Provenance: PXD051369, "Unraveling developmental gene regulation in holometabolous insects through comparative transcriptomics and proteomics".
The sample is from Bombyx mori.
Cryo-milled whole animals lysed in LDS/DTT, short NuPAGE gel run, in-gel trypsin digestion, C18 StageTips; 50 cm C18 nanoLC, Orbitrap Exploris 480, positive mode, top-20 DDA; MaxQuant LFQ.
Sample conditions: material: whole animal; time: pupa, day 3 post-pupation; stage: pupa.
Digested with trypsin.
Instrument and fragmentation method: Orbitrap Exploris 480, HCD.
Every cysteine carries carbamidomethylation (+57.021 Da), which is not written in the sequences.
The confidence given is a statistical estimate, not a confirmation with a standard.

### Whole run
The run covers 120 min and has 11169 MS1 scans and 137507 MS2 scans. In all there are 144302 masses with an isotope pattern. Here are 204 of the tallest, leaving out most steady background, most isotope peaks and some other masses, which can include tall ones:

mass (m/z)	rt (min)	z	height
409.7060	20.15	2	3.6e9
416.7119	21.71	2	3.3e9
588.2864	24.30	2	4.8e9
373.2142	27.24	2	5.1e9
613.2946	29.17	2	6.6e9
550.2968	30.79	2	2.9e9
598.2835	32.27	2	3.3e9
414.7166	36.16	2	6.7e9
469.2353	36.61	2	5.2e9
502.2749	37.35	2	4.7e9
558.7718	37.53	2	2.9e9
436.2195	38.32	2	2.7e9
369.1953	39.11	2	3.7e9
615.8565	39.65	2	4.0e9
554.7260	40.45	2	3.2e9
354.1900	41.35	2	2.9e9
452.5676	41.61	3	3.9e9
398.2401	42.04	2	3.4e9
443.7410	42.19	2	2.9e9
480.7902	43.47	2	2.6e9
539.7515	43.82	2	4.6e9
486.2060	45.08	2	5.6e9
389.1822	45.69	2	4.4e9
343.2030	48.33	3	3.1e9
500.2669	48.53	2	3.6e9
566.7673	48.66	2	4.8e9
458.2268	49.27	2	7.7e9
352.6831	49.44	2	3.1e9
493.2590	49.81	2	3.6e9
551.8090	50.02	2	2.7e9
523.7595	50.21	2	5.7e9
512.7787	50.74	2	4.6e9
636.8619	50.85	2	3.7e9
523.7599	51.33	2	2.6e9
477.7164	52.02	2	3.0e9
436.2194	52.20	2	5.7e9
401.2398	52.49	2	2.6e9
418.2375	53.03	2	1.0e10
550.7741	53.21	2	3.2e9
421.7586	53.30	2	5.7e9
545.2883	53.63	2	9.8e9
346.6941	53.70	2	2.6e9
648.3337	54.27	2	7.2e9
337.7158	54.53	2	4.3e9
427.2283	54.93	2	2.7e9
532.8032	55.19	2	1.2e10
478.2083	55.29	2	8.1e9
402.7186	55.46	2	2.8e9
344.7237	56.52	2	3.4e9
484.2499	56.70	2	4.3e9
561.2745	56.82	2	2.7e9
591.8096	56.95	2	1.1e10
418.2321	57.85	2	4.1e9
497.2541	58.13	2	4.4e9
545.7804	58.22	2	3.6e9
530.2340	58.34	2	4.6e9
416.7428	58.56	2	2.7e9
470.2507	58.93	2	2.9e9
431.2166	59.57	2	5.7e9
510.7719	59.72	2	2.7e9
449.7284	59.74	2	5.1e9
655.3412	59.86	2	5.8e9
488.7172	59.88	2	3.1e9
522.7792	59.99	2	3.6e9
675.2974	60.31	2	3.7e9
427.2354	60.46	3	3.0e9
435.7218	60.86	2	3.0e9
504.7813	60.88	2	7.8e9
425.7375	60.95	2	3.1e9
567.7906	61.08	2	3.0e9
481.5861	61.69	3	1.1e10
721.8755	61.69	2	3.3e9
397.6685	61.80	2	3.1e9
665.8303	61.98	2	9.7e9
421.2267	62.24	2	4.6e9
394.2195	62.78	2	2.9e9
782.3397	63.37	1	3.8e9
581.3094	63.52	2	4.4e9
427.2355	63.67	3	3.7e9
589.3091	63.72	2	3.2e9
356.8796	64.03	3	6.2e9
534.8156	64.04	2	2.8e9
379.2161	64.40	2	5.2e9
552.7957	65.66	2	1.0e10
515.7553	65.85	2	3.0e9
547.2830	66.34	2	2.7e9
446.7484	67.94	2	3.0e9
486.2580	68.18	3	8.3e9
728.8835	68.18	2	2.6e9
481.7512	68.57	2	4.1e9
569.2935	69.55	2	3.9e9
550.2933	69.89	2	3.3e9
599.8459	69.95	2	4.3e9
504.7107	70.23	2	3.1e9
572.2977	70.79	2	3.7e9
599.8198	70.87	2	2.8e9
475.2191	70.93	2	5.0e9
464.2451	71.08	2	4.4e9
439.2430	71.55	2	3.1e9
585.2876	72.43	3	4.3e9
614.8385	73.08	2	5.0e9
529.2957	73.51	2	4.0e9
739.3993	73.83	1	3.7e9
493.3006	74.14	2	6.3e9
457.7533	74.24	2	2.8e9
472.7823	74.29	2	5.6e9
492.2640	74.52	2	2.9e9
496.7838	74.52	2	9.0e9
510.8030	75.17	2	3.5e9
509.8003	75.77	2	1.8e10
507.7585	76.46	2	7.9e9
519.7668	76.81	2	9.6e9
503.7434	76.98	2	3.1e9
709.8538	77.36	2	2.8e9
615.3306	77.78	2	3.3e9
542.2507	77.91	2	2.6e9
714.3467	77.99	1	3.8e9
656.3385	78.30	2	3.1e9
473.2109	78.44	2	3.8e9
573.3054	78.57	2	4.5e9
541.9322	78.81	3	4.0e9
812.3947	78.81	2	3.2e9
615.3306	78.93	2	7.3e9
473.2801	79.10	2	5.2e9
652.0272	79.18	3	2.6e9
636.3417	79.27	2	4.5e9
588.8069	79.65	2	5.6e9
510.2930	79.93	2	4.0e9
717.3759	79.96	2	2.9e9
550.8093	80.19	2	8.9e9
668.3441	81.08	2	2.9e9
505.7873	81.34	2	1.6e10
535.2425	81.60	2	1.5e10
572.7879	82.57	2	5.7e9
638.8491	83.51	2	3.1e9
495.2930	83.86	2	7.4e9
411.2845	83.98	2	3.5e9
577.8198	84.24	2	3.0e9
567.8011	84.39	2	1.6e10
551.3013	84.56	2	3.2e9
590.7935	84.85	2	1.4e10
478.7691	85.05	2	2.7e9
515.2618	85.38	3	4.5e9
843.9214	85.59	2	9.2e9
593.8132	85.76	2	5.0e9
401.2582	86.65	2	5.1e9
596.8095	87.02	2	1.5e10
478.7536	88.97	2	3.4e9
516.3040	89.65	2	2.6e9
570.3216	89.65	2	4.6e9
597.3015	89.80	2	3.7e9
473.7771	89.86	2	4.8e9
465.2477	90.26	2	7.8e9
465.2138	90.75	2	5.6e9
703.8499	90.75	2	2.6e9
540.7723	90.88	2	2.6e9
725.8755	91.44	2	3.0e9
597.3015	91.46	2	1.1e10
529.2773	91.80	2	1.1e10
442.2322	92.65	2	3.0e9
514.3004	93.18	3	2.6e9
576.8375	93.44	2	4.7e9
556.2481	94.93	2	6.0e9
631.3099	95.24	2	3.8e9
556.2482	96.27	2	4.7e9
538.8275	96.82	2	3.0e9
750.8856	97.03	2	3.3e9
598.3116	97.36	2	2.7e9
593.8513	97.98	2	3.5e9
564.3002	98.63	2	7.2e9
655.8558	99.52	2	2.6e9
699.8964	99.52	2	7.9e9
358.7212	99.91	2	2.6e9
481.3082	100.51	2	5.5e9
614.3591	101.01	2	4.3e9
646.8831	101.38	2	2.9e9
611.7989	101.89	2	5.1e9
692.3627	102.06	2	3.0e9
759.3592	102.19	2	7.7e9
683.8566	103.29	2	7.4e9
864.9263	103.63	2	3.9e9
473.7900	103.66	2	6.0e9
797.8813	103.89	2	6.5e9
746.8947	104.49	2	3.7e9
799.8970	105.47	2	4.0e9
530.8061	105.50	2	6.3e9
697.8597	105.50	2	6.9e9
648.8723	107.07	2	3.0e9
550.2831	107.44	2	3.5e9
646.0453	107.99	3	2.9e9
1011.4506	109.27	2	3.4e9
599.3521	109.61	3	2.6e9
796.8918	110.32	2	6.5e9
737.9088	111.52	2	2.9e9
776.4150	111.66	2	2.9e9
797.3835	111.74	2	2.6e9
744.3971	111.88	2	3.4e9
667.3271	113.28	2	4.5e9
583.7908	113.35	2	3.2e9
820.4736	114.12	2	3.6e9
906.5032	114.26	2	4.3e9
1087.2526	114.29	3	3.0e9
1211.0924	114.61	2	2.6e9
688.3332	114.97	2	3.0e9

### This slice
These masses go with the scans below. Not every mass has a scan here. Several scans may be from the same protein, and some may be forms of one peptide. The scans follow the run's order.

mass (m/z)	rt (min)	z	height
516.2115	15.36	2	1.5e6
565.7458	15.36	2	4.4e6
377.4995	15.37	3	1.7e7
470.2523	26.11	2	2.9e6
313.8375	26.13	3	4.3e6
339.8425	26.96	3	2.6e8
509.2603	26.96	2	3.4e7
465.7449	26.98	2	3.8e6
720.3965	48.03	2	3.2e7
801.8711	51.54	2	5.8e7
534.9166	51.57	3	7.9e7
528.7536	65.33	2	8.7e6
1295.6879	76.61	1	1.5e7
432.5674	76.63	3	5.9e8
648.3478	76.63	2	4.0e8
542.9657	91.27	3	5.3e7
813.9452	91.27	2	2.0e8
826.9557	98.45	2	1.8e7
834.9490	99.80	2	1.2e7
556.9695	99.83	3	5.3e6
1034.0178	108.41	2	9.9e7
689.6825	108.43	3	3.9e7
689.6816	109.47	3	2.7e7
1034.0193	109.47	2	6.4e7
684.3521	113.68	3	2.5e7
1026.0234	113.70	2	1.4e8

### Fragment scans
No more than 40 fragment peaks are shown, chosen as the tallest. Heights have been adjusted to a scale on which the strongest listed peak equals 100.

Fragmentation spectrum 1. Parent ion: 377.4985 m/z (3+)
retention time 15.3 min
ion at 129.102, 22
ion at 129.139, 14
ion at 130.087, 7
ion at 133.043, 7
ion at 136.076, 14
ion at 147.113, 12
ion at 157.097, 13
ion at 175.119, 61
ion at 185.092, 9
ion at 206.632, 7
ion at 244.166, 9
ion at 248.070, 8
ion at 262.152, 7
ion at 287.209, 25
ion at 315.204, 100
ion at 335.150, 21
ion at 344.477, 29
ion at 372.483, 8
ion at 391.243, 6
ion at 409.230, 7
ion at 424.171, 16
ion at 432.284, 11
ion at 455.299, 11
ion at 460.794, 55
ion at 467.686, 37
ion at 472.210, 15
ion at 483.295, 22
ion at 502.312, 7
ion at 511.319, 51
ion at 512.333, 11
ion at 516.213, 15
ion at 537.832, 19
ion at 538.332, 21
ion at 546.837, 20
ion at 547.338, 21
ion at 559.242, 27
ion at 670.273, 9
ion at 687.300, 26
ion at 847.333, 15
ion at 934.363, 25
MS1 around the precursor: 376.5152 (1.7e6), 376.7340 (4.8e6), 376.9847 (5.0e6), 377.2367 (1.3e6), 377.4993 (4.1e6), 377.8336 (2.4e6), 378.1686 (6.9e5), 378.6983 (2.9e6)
Ranked matches:
* VPSCQSHCR - 99%
Source protein: Vitellogenin (VG, Q27309)
What each peak is: 133.043 = imm(C(cam)), 175.119 = y(1), 335.150 = y(2), 344.477 = y(8) 3+, 424.171 = y(6) 2+, 467.686 = y(7) 2+, 472.210 = y(3), 516.213 = y(8) 2+, 559.242 = y(4), 670.273 = y(5)-NH3, 687.300 = y(5), 847.333 = y(6), 934.363 = y(7)

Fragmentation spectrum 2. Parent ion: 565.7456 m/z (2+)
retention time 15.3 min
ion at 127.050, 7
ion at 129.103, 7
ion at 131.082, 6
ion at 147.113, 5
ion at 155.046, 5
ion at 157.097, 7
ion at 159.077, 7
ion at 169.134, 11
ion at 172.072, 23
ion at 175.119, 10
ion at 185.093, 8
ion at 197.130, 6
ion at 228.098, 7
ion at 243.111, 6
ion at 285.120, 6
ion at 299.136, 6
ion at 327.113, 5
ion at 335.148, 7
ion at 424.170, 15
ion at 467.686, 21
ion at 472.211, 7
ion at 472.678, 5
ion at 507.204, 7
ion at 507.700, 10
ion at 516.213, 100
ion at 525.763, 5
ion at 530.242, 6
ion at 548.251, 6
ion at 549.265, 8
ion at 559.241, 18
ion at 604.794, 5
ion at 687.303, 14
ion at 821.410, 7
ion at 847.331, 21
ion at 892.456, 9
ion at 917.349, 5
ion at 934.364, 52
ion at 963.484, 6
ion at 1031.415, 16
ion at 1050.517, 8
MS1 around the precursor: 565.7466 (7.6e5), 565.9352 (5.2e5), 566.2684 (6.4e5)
Same neutral mass as scan 1, in a different charge state and at about the same time. The peaks in common include that scan's y(3), y(4), y(5), y(6), y(6) 2+, y(7), y(7) 2+ and y(8) 2+.
Ranked matches:
* VPSCQSHCR - 99%
Source protein: Vitellogenin (VG, Q27309)
What each peak is: 157.097 = int(PS-CO), 169.134 = a(2), 175.119 = y(1), 185.093 = int(PS), 197.130 = b(2), 335.148 = y(2), 424.170 = y(6) 2+, 467.686 = y(7) 2+, 472.211 = y(3), 507.204 = y(8)-H2O 2+, 507.700 = y(8)-NH3 2+, 516.213 = y(8) 2+, 559.241 = y(4), 687.303 = y(5), 847.331 = y(6), 934.364 = y(7), 1031.415 = y(8)

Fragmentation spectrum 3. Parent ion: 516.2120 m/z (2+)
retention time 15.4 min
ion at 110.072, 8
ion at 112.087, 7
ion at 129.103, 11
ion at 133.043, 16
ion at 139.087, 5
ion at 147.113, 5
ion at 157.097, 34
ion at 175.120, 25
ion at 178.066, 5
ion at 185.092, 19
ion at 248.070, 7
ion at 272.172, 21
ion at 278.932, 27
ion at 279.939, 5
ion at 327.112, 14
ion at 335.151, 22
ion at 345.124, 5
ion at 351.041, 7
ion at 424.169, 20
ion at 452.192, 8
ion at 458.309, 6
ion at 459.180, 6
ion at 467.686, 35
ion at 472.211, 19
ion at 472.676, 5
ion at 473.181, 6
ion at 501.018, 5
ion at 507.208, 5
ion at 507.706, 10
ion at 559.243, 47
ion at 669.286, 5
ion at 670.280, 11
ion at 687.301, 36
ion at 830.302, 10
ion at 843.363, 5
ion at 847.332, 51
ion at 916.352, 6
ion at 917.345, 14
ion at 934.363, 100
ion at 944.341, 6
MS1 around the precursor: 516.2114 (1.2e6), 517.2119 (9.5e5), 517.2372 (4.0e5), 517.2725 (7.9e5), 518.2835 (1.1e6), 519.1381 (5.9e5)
Compared with scan 1, this peptide measures about 99.06 Da lighter. The two peak together, so the shorter may have broken off the longer in the ion source. The peaks in common include that scan's y(2), y(3), y(4), y(5), y(6), y(6) 2+, y(7) and y(7) 2+.
Ranked matches:
* PSCQSHCR - 99%
Source protein: Vitellogenin (VG, Q27309)
What each peak is: 110.072 = imm(H), 112.087 = imm(R-NH3), 133.043 = imm(C(cam)), 157.097 = a(2), 175.120 = y(1), 185.092 = b(2), 248.070 = int(SC), 327.112 = b(3)-H2O, 335.151 = y(2), 345.124 = b(3), 424.169 = y(6) 2+, 467.686 = y(7) 2+, 472.211 = y(3), 473.181 = b(4), 507.208 = precursor-H2O 2+, 559.243 = y(4), 669.286 = y(5)-H2O, 670.280 = y(5)-NH3, 687.301 = y(5), 830.302 = y(6)-NH3, 847.332 = y(6), 916.352 = y(7)-H2O, 917.345 = y(7)-NH3, 934.363 = y(7)

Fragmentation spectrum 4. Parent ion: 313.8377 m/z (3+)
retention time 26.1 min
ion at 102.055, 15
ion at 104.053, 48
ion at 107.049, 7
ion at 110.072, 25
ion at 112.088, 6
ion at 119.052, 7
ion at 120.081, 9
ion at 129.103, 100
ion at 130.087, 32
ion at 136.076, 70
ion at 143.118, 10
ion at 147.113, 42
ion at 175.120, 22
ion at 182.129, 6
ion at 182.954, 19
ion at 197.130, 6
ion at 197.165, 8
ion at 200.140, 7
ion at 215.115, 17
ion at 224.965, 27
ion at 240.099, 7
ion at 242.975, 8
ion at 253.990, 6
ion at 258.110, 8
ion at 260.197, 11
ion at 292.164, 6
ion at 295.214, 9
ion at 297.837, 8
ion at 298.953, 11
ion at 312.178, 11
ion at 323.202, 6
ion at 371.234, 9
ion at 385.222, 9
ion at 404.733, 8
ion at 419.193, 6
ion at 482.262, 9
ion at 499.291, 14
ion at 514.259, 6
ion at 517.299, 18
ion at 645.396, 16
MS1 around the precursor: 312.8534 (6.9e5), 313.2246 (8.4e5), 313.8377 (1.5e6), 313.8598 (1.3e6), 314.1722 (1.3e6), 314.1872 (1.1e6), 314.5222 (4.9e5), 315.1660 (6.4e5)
Ranked matches:
* MYKEQIK - 99%
Source protein: Vitellogenin (VG, Q27309)
What each peak is: 102.055 = imm(E), 104.053 = imm(M), 129.103 = y(1)-H2O, 130.087 = y(1)-NH3, 136.076 = imm(Y), 147.113 = y(1), 240.099 = int(EQ-H2O), 258.110 = int(EQ), 260.197 = y(2), 292.164 = int(YK), 323.202 = y(5) 2+, 371.234 = y(3)-NH3, 404.733 = y(6) 2+, 499.291 = y(4)-H2O, 517.299 = y(4), 645.396 = y(5)

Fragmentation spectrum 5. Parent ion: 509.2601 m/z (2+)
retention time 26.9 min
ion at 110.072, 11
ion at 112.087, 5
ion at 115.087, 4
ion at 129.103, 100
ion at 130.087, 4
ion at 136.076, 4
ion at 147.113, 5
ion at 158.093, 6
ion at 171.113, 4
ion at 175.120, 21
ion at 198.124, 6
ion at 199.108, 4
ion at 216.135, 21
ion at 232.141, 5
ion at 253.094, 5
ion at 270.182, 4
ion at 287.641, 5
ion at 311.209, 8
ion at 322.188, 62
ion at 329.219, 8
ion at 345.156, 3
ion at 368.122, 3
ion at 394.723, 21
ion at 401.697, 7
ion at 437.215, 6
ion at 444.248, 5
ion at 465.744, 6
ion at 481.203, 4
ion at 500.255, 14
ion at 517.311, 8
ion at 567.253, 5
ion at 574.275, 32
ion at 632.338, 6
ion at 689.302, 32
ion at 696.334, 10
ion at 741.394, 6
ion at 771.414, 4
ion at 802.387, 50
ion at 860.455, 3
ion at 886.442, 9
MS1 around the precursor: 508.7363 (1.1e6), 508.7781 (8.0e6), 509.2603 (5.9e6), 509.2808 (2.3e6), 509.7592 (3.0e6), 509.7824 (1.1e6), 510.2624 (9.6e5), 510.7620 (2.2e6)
Ranked matches:
* SKLDHDFR - 99%
Source protein: Vitellogenin (VG, Q27309)
What each peak is: 110.072 = imm(H), 112.087 = imm(R-NH3), 158.093 = y(1)-NH3, 175.120 = y(1), 198.124 = b(2)-H2O, 199.108 = b(2)-NH3, 216.135 = b(2), 253.094 = int(DH), 287.641 = y(4) 2+, 311.209 = b(3)-H2O, 322.188 = y(2), 329.219 = b(3), 345.156 = y(5) 2+, 368.122 = int(DHD), 401.697 = y(6) 2+, 437.215 = y(3), 444.248 = b(4), 465.744 = y(7) 2+, 481.203 = int(LDHD), 500.255 = precursor-H2O 2+, 574.275 = y(4), 689.302 = y(5), 696.334 = b(6), 802.387 = y(6)

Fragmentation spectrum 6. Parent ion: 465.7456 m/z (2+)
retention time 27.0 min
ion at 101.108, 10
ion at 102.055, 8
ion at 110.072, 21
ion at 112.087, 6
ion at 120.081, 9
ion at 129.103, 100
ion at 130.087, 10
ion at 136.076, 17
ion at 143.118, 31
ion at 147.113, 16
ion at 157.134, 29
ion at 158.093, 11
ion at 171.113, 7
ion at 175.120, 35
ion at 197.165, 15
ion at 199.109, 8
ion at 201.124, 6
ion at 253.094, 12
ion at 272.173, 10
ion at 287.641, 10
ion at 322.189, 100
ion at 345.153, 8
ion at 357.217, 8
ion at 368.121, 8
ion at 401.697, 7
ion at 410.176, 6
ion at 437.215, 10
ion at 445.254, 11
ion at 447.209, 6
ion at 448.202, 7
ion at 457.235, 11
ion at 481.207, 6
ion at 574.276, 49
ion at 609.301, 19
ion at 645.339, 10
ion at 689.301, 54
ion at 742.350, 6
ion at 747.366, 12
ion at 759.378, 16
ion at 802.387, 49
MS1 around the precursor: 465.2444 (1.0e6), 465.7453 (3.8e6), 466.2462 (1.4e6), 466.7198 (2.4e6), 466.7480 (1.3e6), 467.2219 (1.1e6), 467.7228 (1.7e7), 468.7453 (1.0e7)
Compared with scan 5, the neutral mass is about 87.03 Da lighter. The two peak together, so the shorter may have broken off the longer in the ion source. The peaks in common include that scan's y(2), y(3), y(4), y(4) 2+, y(5), y(5) 2+, y(6) and y(6) 2+. Moved by the same mass: that scan's b(4) to 357.217 (b(3) here), b(6) to 609.301 (b(5) here).
Ranked matches:
* KLDHDFR - 99%
Source protein: Vitellogenin (VG, Q27309)
What each peak is: 101.108 = a(1), 110.072 = imm(H), 112.087 = imm(R-NH3), 120.081 = imm(F), 158.093 = y(1)-NH3, 175.120 = y(1), 253.094 = int(DH), 287.641 = y(4) 2+, 322.189 = y(2), 345.153 = y(5) 2+, 357.217 = b(3), 368.121 = int(DHD), 401.697 = y(6) 2+, 437.215 = y(3), 457.235 = precursor-NH3 2+, 481.207 = int(LDHD), 574.276 = y(4), 609.301 = b(5), 689.301 = y(5), 802.387 = y(6)

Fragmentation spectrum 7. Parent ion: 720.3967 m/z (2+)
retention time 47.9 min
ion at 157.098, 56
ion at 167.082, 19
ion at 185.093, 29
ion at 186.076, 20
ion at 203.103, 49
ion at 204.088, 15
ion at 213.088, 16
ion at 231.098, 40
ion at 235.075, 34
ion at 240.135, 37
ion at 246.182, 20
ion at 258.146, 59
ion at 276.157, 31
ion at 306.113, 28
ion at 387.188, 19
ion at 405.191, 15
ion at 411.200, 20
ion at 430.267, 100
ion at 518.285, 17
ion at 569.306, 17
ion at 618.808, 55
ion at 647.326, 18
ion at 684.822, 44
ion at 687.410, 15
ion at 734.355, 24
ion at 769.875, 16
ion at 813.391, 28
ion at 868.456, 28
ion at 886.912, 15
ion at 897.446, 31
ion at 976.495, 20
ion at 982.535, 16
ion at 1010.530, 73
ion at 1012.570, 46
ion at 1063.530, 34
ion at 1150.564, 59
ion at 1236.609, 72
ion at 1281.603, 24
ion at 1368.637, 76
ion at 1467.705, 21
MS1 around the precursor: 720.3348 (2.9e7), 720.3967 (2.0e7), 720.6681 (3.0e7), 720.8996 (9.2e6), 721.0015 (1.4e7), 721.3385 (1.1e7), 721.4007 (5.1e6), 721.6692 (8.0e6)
Ranked matches:
* KGQNPEVSGIPSVK - 90%
Source protein: Vitellogenin (VG, Q27309)
What each peak is: 240.135 = int(SGI-H2O), 246.182 = y(2), 258.146 = int(SGI), 411.200 = b(4)-NH3, 430.267 = y(4), 687.410 = y(7), 897.446 = b(9), 982.535 = a(10), 1010.530 = b(10), 1012.570 = y(10)

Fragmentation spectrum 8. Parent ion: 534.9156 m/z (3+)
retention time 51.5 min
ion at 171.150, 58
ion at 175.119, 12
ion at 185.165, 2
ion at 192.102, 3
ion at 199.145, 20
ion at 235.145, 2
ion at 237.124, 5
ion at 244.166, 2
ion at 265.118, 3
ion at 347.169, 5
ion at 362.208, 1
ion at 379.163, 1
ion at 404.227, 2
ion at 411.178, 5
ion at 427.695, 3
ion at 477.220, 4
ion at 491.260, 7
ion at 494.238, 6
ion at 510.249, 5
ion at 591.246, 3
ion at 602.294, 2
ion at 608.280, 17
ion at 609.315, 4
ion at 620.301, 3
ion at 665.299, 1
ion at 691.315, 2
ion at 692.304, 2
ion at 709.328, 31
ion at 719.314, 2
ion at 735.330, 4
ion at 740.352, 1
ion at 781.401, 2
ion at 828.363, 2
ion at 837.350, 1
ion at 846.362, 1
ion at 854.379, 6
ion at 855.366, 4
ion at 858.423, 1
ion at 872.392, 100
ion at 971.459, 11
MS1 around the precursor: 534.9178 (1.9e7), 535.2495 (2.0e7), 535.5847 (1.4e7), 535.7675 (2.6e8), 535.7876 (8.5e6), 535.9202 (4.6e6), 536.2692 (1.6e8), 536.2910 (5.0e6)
Ranked matches:
* SWHVVMQDESTQR - 99%
Source protein: Vitellogenin (VG, Q27309)
What each peak is: 175.119 = y(1), 237.124 = y(4)-H2O 2+, 404.227 = y(3), 411.178 = b(3), 491.260 = y(4), 510.249 = b(4), 602.294 = y(5)-H2O, 609.315 = b(5), 620.301 = y(5), 735.330 = y(6), 740.352 = b(6), 846.362 = y(7)-NH3
Probable co-eluting peptide: VVYTNFGDR, 2+, precursor 535.77. Ions: 199.145 = b(2), 347.169 = y(3), 362.208 = b(3), 494.238 = y(4), 608.280 = y(5), 709.328 = y(6), 872.392 = y(7), 971.459 = y(8)

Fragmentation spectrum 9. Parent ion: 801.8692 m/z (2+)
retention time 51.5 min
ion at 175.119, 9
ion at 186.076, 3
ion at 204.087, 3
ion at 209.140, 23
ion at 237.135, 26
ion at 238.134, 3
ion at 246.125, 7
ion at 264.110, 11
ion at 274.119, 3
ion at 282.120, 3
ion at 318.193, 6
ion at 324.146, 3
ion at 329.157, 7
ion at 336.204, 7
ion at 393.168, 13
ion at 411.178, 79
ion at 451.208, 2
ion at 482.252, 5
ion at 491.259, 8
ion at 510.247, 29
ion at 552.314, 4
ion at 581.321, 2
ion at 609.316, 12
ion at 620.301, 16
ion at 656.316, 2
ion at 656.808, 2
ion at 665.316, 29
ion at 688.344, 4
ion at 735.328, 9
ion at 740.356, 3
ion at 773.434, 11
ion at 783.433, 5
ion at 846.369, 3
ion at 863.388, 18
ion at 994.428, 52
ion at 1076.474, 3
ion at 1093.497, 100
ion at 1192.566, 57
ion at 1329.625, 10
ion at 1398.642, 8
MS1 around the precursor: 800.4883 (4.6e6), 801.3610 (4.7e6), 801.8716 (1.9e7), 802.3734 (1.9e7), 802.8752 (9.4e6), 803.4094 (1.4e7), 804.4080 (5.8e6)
The same neutral mass as scan 8, at another charge and at about the same time. The peaks in common include that scan's b(3), b(4), b(5), b(6), y(1), y(4), y(5) and y(6).
Ranked matches:
* SWHVVMQDESTQR - 99%
Source protein: Vitellogenin (VG, Q27309)
What each peak is: 175.119 = y(1), 209.140 = int(HV-CO), 237.135 = int(HV), 246.125 = a(2), 274.119 = b(2), 324.146 = int(WH), 336.204 = int(HVV), 393.168 = b(3)-H2O, 411.178 = b(3), 482.252 = a(4), 491.259 = y(4), 510.247 = b(4), 581.321 = a(5), 609.316 = b(5), 620.301 = y(5), 656.316 = y(11)-H2O 2+, 656.808 = y(11)-NH3 2+, 665.316 = y(11) 2+, 735.328 = y(6), 740.356 = b(6), 846.369 = y(7)-NH3, 863.388 = y(7), 994.428 = y(8), 1076.474 = y(9)-NH3, 1093.497 = y(9), 1192.566 = y(10), 1329.625 = y(11)

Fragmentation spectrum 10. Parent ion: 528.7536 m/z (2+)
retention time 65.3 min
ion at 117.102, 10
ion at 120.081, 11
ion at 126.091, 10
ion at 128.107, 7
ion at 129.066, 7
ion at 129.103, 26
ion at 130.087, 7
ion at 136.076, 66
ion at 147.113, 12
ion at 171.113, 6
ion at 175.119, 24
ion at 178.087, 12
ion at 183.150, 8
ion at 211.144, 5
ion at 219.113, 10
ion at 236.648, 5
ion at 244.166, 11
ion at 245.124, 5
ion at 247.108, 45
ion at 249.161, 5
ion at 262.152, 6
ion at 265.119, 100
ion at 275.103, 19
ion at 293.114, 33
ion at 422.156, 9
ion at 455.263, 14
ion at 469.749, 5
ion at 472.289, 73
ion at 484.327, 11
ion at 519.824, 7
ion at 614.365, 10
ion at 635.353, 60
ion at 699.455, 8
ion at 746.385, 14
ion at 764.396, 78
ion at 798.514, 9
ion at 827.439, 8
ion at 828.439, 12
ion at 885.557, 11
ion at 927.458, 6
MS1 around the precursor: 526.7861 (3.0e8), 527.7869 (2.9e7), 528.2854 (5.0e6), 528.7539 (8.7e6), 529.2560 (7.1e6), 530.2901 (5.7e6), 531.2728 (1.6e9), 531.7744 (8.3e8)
Ranked matches:
* [Acetyl]-SYEYPLSR - 90%
Source protein: Vitellogenin (VG, Q27309)
What each peak is: 136.076 = imm(Y), 175.119 = y(1), 183.150 = int(PL-CO), 211.144 = int(PL), 236.648 = y(4) 2+, 245.124 = y(2)-NH3, 262.152 = y(2), 265.119 = a(2), 275.103 = b(2)-H2O, 293.114 = b(2), 422.156 = b(3), 455.263 = y(4)-NH3, 472.289 = y(4), 635.353 = y(5), 746.385 = y(6)-H2O, 764.396 = y(6), 927.458 = y(7)

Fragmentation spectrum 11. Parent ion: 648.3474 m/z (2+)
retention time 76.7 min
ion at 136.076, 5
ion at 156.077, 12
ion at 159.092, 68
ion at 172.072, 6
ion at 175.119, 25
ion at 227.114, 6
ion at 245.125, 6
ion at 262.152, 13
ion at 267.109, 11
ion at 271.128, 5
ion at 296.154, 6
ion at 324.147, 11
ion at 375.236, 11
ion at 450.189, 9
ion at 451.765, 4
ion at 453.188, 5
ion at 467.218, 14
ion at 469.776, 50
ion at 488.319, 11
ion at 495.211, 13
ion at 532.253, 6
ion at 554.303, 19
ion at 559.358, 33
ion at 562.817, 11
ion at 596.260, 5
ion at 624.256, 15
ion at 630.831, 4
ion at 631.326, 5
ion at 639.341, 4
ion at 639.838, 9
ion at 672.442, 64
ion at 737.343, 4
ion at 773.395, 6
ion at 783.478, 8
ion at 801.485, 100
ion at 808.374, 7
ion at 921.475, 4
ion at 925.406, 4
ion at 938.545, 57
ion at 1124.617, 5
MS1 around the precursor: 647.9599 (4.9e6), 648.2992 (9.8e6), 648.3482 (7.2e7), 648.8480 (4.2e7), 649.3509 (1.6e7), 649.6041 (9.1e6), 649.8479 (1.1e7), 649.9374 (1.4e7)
Ranked matches:
* GNWHELAILSR - 99%
Source protein: Vitellogenin (VG, Q27309)
What each peak is: 159.092 = imm(W), 172.072 = b(2), 175.119 = y(1), 245.125 = y(2)-NH3, 262.152 = y(2), 267.109 = int(HE), 296.154 = int(WH-CO), 324.147 = int(WH), 375.236 = y(3), 453.188 = int(WHE), 467.218 = a(4), 469.776 = y(8) 2+, 488.319 = y(4), 495.211 = b(4), 554.303 = y(9)-NH3 2+, 559.358 = y(5), 562.817 = y(9) 2+, 596.260 = a(5), 624.256 = b(5), 639.341 = precursor-H2O 2+, 639.838 = precursor-NH3 2+, 672.442 = y(6), 737.343 = b(6), 783.478 = y(7)-H2O, 801.485 = y(7), 808.374 = b(7), 938.545 = y(8), 1124.617 = y(9)

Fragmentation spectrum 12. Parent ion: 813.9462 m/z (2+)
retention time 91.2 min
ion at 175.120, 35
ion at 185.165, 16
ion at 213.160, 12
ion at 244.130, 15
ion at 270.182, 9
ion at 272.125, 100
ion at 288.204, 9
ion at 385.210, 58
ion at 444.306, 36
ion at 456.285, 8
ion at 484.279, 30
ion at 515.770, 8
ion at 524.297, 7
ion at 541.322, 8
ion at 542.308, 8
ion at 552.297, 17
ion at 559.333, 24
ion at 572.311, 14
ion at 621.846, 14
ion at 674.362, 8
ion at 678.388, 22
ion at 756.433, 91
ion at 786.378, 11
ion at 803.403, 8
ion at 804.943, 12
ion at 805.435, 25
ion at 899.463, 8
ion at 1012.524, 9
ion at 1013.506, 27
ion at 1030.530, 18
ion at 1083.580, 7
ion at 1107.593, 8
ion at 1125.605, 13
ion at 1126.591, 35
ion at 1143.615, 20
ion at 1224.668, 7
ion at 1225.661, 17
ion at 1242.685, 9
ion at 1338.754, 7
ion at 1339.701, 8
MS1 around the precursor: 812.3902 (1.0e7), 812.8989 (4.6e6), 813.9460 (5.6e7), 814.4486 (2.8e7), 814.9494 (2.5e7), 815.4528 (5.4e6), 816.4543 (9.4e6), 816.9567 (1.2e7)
Ranked matches:
* DGVLVINIEDDRIR - 99%
Source protein: Vitellogenin (VG, Q27309)
What each peak is: 175.120 = y(1), 185.165 = int(VL-CO), 213.160 = int(VL), 244.130 = a(3), 270.182 = int(GVL), 272.125 = b(3), 288.204 = y(2), 385.210 = b(4), 444.306 = y(3), 456.285 = a(5), 484.279 = b(5), 515.770 = y(8) 2+, 541.322 = y(4)-H2O, 542.308 = y(4)-NH3, 559.333 = y(4), 572.311 = y(9) 2+, 621.846 = y(10) 2+, 674.362 = y(5), 678.388 = y(11) 2+, 756.433 = y(13) 2+, 786.378 = y(6)-NH3, 803.403 = y(6), 804.943 = precursor-H2O 2+, 805.435 = precursor-NH3 2+, 899.463 = y(7)-NH3, 1012.524 = y(8)-H2O, 1013.506 = y(8)-NH3, 1030.530 = y(8), 1125.605 = y(9)-H2O, 1126.591 = y(9)-NH3, 1143.615 = y(9), 1224.668 = y(10)-H2O, 1225.661 = y(10)-NH3, 1242.685 = y(10), 1338.754 = y(11)-NH3, 1339.701 = b(12)

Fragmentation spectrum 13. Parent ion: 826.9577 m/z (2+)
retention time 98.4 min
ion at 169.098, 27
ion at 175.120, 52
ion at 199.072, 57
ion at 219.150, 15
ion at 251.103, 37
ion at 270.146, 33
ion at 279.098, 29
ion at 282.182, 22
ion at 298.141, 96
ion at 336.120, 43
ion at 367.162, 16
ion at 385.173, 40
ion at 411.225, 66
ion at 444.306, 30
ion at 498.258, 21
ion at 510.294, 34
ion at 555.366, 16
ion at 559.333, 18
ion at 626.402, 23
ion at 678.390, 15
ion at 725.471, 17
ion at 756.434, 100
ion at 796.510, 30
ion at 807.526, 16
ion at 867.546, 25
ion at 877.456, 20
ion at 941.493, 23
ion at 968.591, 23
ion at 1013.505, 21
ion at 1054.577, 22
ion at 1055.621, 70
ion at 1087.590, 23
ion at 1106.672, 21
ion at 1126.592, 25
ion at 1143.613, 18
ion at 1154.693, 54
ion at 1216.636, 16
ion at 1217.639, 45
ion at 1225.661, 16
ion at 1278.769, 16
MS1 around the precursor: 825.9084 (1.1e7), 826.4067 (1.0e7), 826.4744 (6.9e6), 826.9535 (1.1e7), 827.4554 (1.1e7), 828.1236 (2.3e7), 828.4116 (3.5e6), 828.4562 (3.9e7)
Relative to scan 12, this peptide measures about 26.02 Da heavier. Shared peaks include scan 12's y(1), y(3), y(4), y(9), y(11) 2+ and y(13) 2+. Shifted by that mass: that scan's b(3) to 298.141, b(4) to 411.225, b(5) to 510.294.
Ranked matches:
* [Delta:H(2)C(2)]-DGVLVINIEDDRIR - 90%
Source protein: Vitellogenin (VG, Q27309)
What each peak is: 175.120 = y(1), 199.072 = b(2), 270.146 = a(3), 298.141 = b(3), 411.225 = b(4), 444.306 = y(3), 510.294 = b(5), 559.333 = y(4), 678.390 = y(11) 2+, 756.434 = y(13) 2+, 1013.505 = y(8)-NH3, 1126.592 = y(9)-NH3, 1143.613 = y(9), 1225.661 = y(10)-NH3

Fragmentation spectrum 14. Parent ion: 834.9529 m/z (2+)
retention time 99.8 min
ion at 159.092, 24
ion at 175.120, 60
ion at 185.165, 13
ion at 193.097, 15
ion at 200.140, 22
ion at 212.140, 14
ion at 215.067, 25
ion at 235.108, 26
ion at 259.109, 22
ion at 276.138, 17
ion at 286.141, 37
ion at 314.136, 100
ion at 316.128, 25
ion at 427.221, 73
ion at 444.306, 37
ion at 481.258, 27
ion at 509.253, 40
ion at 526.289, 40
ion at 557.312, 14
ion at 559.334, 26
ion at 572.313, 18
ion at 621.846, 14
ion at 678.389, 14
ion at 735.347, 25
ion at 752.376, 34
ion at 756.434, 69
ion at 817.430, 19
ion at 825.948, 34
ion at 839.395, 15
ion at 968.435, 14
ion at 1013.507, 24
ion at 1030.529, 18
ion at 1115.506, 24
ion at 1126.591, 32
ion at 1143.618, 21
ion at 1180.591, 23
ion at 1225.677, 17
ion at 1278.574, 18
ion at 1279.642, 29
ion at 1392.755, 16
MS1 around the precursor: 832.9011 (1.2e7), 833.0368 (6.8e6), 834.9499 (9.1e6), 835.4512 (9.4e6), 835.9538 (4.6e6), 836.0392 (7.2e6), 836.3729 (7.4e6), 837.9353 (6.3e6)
Against scan 12, the neutral mass is about 42.01 Da heavier. Shared peaks include that scan's y(3), y(4), y(8), y(9), y(9) 2+, y(10) 2+, y(11) 2+ and y(13) 2+. Moved by the same mass: that scan's b(3) to 314.136, b(4) to 427.221, b(5) to 526.289.
Ranked matches:
* [Acetyl]-DGVLVINIEDDRIR - 85%
Source protein: Vitellogenin (VG, Q27309)
What each peak is: 175.120 = y(1), 215.067 = b(2), 286.141 = a(3), 314.136 = b(3), 427.221 = b(4), 444.306 = y(3), 526.289 = b(5), 559.334 = y(4), 572.313 = y(9) 2+, 621.846 = y(10) 2+, 678.389 = y(11) 2+, 756.434 = y(13) 2+, 825.948 = precursor-H2O 2+, 1013.507 = y(8)-NH3, 1030.529 = y(8), 1126.591 = y(9)-NH3, 1143.618 = y(9)

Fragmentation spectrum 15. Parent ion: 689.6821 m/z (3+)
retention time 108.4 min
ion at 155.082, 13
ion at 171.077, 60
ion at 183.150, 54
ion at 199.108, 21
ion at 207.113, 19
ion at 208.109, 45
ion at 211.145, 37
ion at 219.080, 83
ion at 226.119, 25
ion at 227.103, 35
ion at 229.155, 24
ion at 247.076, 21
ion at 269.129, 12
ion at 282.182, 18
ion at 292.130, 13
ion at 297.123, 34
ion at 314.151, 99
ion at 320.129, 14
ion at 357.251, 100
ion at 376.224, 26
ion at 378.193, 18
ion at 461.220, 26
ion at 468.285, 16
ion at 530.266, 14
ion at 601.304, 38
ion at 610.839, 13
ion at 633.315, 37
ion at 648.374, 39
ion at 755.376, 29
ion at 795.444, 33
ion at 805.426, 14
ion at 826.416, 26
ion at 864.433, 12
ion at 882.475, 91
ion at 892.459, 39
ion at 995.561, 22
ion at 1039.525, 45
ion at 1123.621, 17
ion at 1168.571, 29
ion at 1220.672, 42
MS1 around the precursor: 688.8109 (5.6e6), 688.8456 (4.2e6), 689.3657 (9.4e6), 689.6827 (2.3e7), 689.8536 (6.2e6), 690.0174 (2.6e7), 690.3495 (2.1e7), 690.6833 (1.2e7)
Ranked matches:
* DMPIATM[Oxidation]APGALSFYQPLK - 85%
Source protein: Vitellogenin (VG, Q27309)
What each peak is: 219.080 = a(2), 226.119 = int(APG), 247.076 = b(2), 282.182 = int(PIA), 320.129 = int(ATM[Oxidation]), 357.251 = y(3), 468.285 = y(4)-NH3, 530.266 = int(PIATM[Oxidation]), 601.304 = int(PIATM[Oxidation]A), 610.839 = y(11) 2+, 648.374 = y(5), 795.444 = y(6), 882.475 = y(7), 995.561 = y(8), 1123.621 = y(10), 1220.672 = y(11)

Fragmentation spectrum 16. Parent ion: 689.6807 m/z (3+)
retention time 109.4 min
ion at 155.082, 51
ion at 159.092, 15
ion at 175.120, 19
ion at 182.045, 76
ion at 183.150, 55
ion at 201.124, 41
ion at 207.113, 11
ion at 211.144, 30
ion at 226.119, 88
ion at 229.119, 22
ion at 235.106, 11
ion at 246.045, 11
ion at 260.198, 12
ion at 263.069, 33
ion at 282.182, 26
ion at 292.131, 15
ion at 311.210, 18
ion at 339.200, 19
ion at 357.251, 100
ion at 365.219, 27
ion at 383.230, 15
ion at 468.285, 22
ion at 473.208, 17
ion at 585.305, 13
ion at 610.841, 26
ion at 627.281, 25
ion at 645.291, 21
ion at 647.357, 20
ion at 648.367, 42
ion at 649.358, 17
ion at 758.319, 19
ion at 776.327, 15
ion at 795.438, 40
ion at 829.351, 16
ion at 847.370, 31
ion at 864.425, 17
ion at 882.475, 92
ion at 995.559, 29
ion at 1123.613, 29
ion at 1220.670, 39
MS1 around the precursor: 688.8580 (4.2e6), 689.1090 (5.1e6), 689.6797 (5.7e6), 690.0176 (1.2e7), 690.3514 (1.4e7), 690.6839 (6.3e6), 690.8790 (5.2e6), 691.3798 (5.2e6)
The same precursor as scan 15. A modification may sit on another residue here, which would move the fragments between the two sites. Shared peaks include scan 15's y(3), y(5), y(6), y(7), y(8), y(10), y(11) and y(11) 2+.
Ranked matches:
* DM[Oxidation]PIATMAPGALSFYQPLK - 99%
Source protein: Vitellogenin (VG, Q27309)
What each peak is: 155.082 = int(PG), 183.150 = int(PI-CO), 201.124 = int(LS), 207.113 = int(SF-CO), 211.144 = int(PI), 226.119 = int(QP), 235.106 = int(SF), 260.198 = y(2), 263.069 = b(2), 282.182 = int(PIA), 292.131 = int(YQ), 357.251 = y(3), 383.230 = int(PIAT), 468.285 = y(4)-NH3, 473.208 = b(4), 585.305 = int(PIATMA), 610.841 = y(11) 2+, 627.281 = b(6)-H2O, 645.291 = b(6), 648.367 = y(5), 758.319 = b(7)-H2O, 776.327 = b(7), 795.438 = y(6), 829.351 = b(8)-H2O, 847.370 = b(8), 882.475 = y(7), 995.559 = y(8), 1123.613 = y(10), 1220.670 = y(11)

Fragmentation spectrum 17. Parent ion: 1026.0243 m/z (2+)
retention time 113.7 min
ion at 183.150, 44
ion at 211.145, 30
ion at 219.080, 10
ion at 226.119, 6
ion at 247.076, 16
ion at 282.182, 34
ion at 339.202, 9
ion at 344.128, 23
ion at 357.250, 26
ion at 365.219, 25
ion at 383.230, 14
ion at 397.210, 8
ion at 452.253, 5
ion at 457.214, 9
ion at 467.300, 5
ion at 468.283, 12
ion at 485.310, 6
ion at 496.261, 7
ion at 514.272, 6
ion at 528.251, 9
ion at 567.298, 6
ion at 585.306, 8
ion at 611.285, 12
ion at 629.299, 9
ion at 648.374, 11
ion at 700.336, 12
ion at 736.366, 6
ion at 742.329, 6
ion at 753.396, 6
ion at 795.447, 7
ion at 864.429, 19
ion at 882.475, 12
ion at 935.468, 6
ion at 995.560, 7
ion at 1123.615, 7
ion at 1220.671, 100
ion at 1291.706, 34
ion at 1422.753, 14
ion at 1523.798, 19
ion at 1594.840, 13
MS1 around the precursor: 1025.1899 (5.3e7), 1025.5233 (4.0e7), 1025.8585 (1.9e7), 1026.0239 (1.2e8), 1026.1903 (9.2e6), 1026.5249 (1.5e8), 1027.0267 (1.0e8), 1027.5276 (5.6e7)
Compared with scan 16, the neutral mass is about 15.99 Da lighter. Shared peaks include that scan's y(3), y(5), y(6), y(7), y(8), y(10) and y(11). Moved by the same mass: scan 16's b(2) to 247.076, b(4) to 457.214, b(6) to 629.299.
Ranked matches:
* DMPIATMAPGALSFYQPLK - 99%
Source protein: Vitellogenin (VG, Q27309)
What each peak is: 183.150 = int(PI-CO), 211.145 = int(PI), 219.080 = a(2), 226.119 = int(QP), 247.076 = b(2), 282.182 = int(PIA), 339.202 = int(QPL), 344.128 = b(3), 357.250 = y(3), 383.230 = int(PIAT), 457.214 = b(4), 467.300 = y(4)-H2O, 468.283 = y(4)-NH3, 485.310 = y(4), 514.272 = int(PIATM), 528.251 = b(5), 585.306 = int(PIATMA), 611.285 = b(6)-H2O, 629.299 = b(6), 648.374 = y(5), 742.329 = b(7)-H2O, 753.396 = y(14)-H2O 2+, 795.447 = y(6), 882.475 = y(7), 995.560 = y(8), 1123.615 = y(10), 1220.671 = y(11), 1291.706 = y(12), 1422.753 = y(13), 1523.798 = y(14), 1594.840 = y(15)

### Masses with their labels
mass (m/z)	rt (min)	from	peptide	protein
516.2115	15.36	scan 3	PSCQSHCR	VG
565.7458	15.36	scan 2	VPSCQSHCR	VG
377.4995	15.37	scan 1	VPSCQSHCR	VG
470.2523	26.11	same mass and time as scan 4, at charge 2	MYKEQIK	VG
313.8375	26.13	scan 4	MYKEQIK	VG
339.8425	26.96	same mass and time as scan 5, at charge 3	SKLDHDFR	VG
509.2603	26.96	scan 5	SKLDHDFR	VG
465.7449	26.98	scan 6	KLDHDFR	VG
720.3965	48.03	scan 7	KGQNPEVSGIPSVK	VG
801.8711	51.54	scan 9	SWHVVMQDESTQR	VG
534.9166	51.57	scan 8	SWHVVMQDESTQR	VG
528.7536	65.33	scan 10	[Acetyl]-SYEYPLSR	VG
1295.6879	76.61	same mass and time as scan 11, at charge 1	GNWHELAILSR	VG
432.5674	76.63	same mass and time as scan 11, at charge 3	GNWHELAILSR	VG
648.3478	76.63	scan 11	GNWHELAILSR	VG
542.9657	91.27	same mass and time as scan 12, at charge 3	DGVLVINIEDDRIR	VG
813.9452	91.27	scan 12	DGVLVINIEDDRIR	VG
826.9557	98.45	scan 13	[Delta:H(2)C(2)]-DGVLVINIEDDRIR	VG
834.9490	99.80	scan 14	[Acetyl]-DGVLVINIEDDRIR	VG
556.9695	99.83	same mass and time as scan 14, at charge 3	[Acetyl]-DGVLVINIEDDRIR	VG
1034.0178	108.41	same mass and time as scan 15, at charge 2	DMPIATM[Oxidation]APGALSFYQPLK	VG
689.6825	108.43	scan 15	DMPIATM[Oxidation]APGALSFYQPLK	VG
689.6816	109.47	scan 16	DM[Oxidation]PIATMAPGALSFYQPLK	VG
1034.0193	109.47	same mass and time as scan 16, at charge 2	DM[Oxidation]PIATMAPGALSFYQPLK	VG
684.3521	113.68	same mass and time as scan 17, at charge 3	DMPIATMAPGALSFYQPLK	VG
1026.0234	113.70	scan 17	DMPIATMAPGALSFYQPLK	VG

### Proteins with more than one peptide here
- Scans 1, 2, 3, 4, 5, 6, 7, 8, 9, 10, 11, 12, 13, 14, 15, 16 and 17: 11 peptides of Vitellogenin (VG, Q27309). These scans cover residues 1415-1433, 1465-1496, 1566-1579, 1721-1729 and 1744-1772 of its 1782 residues.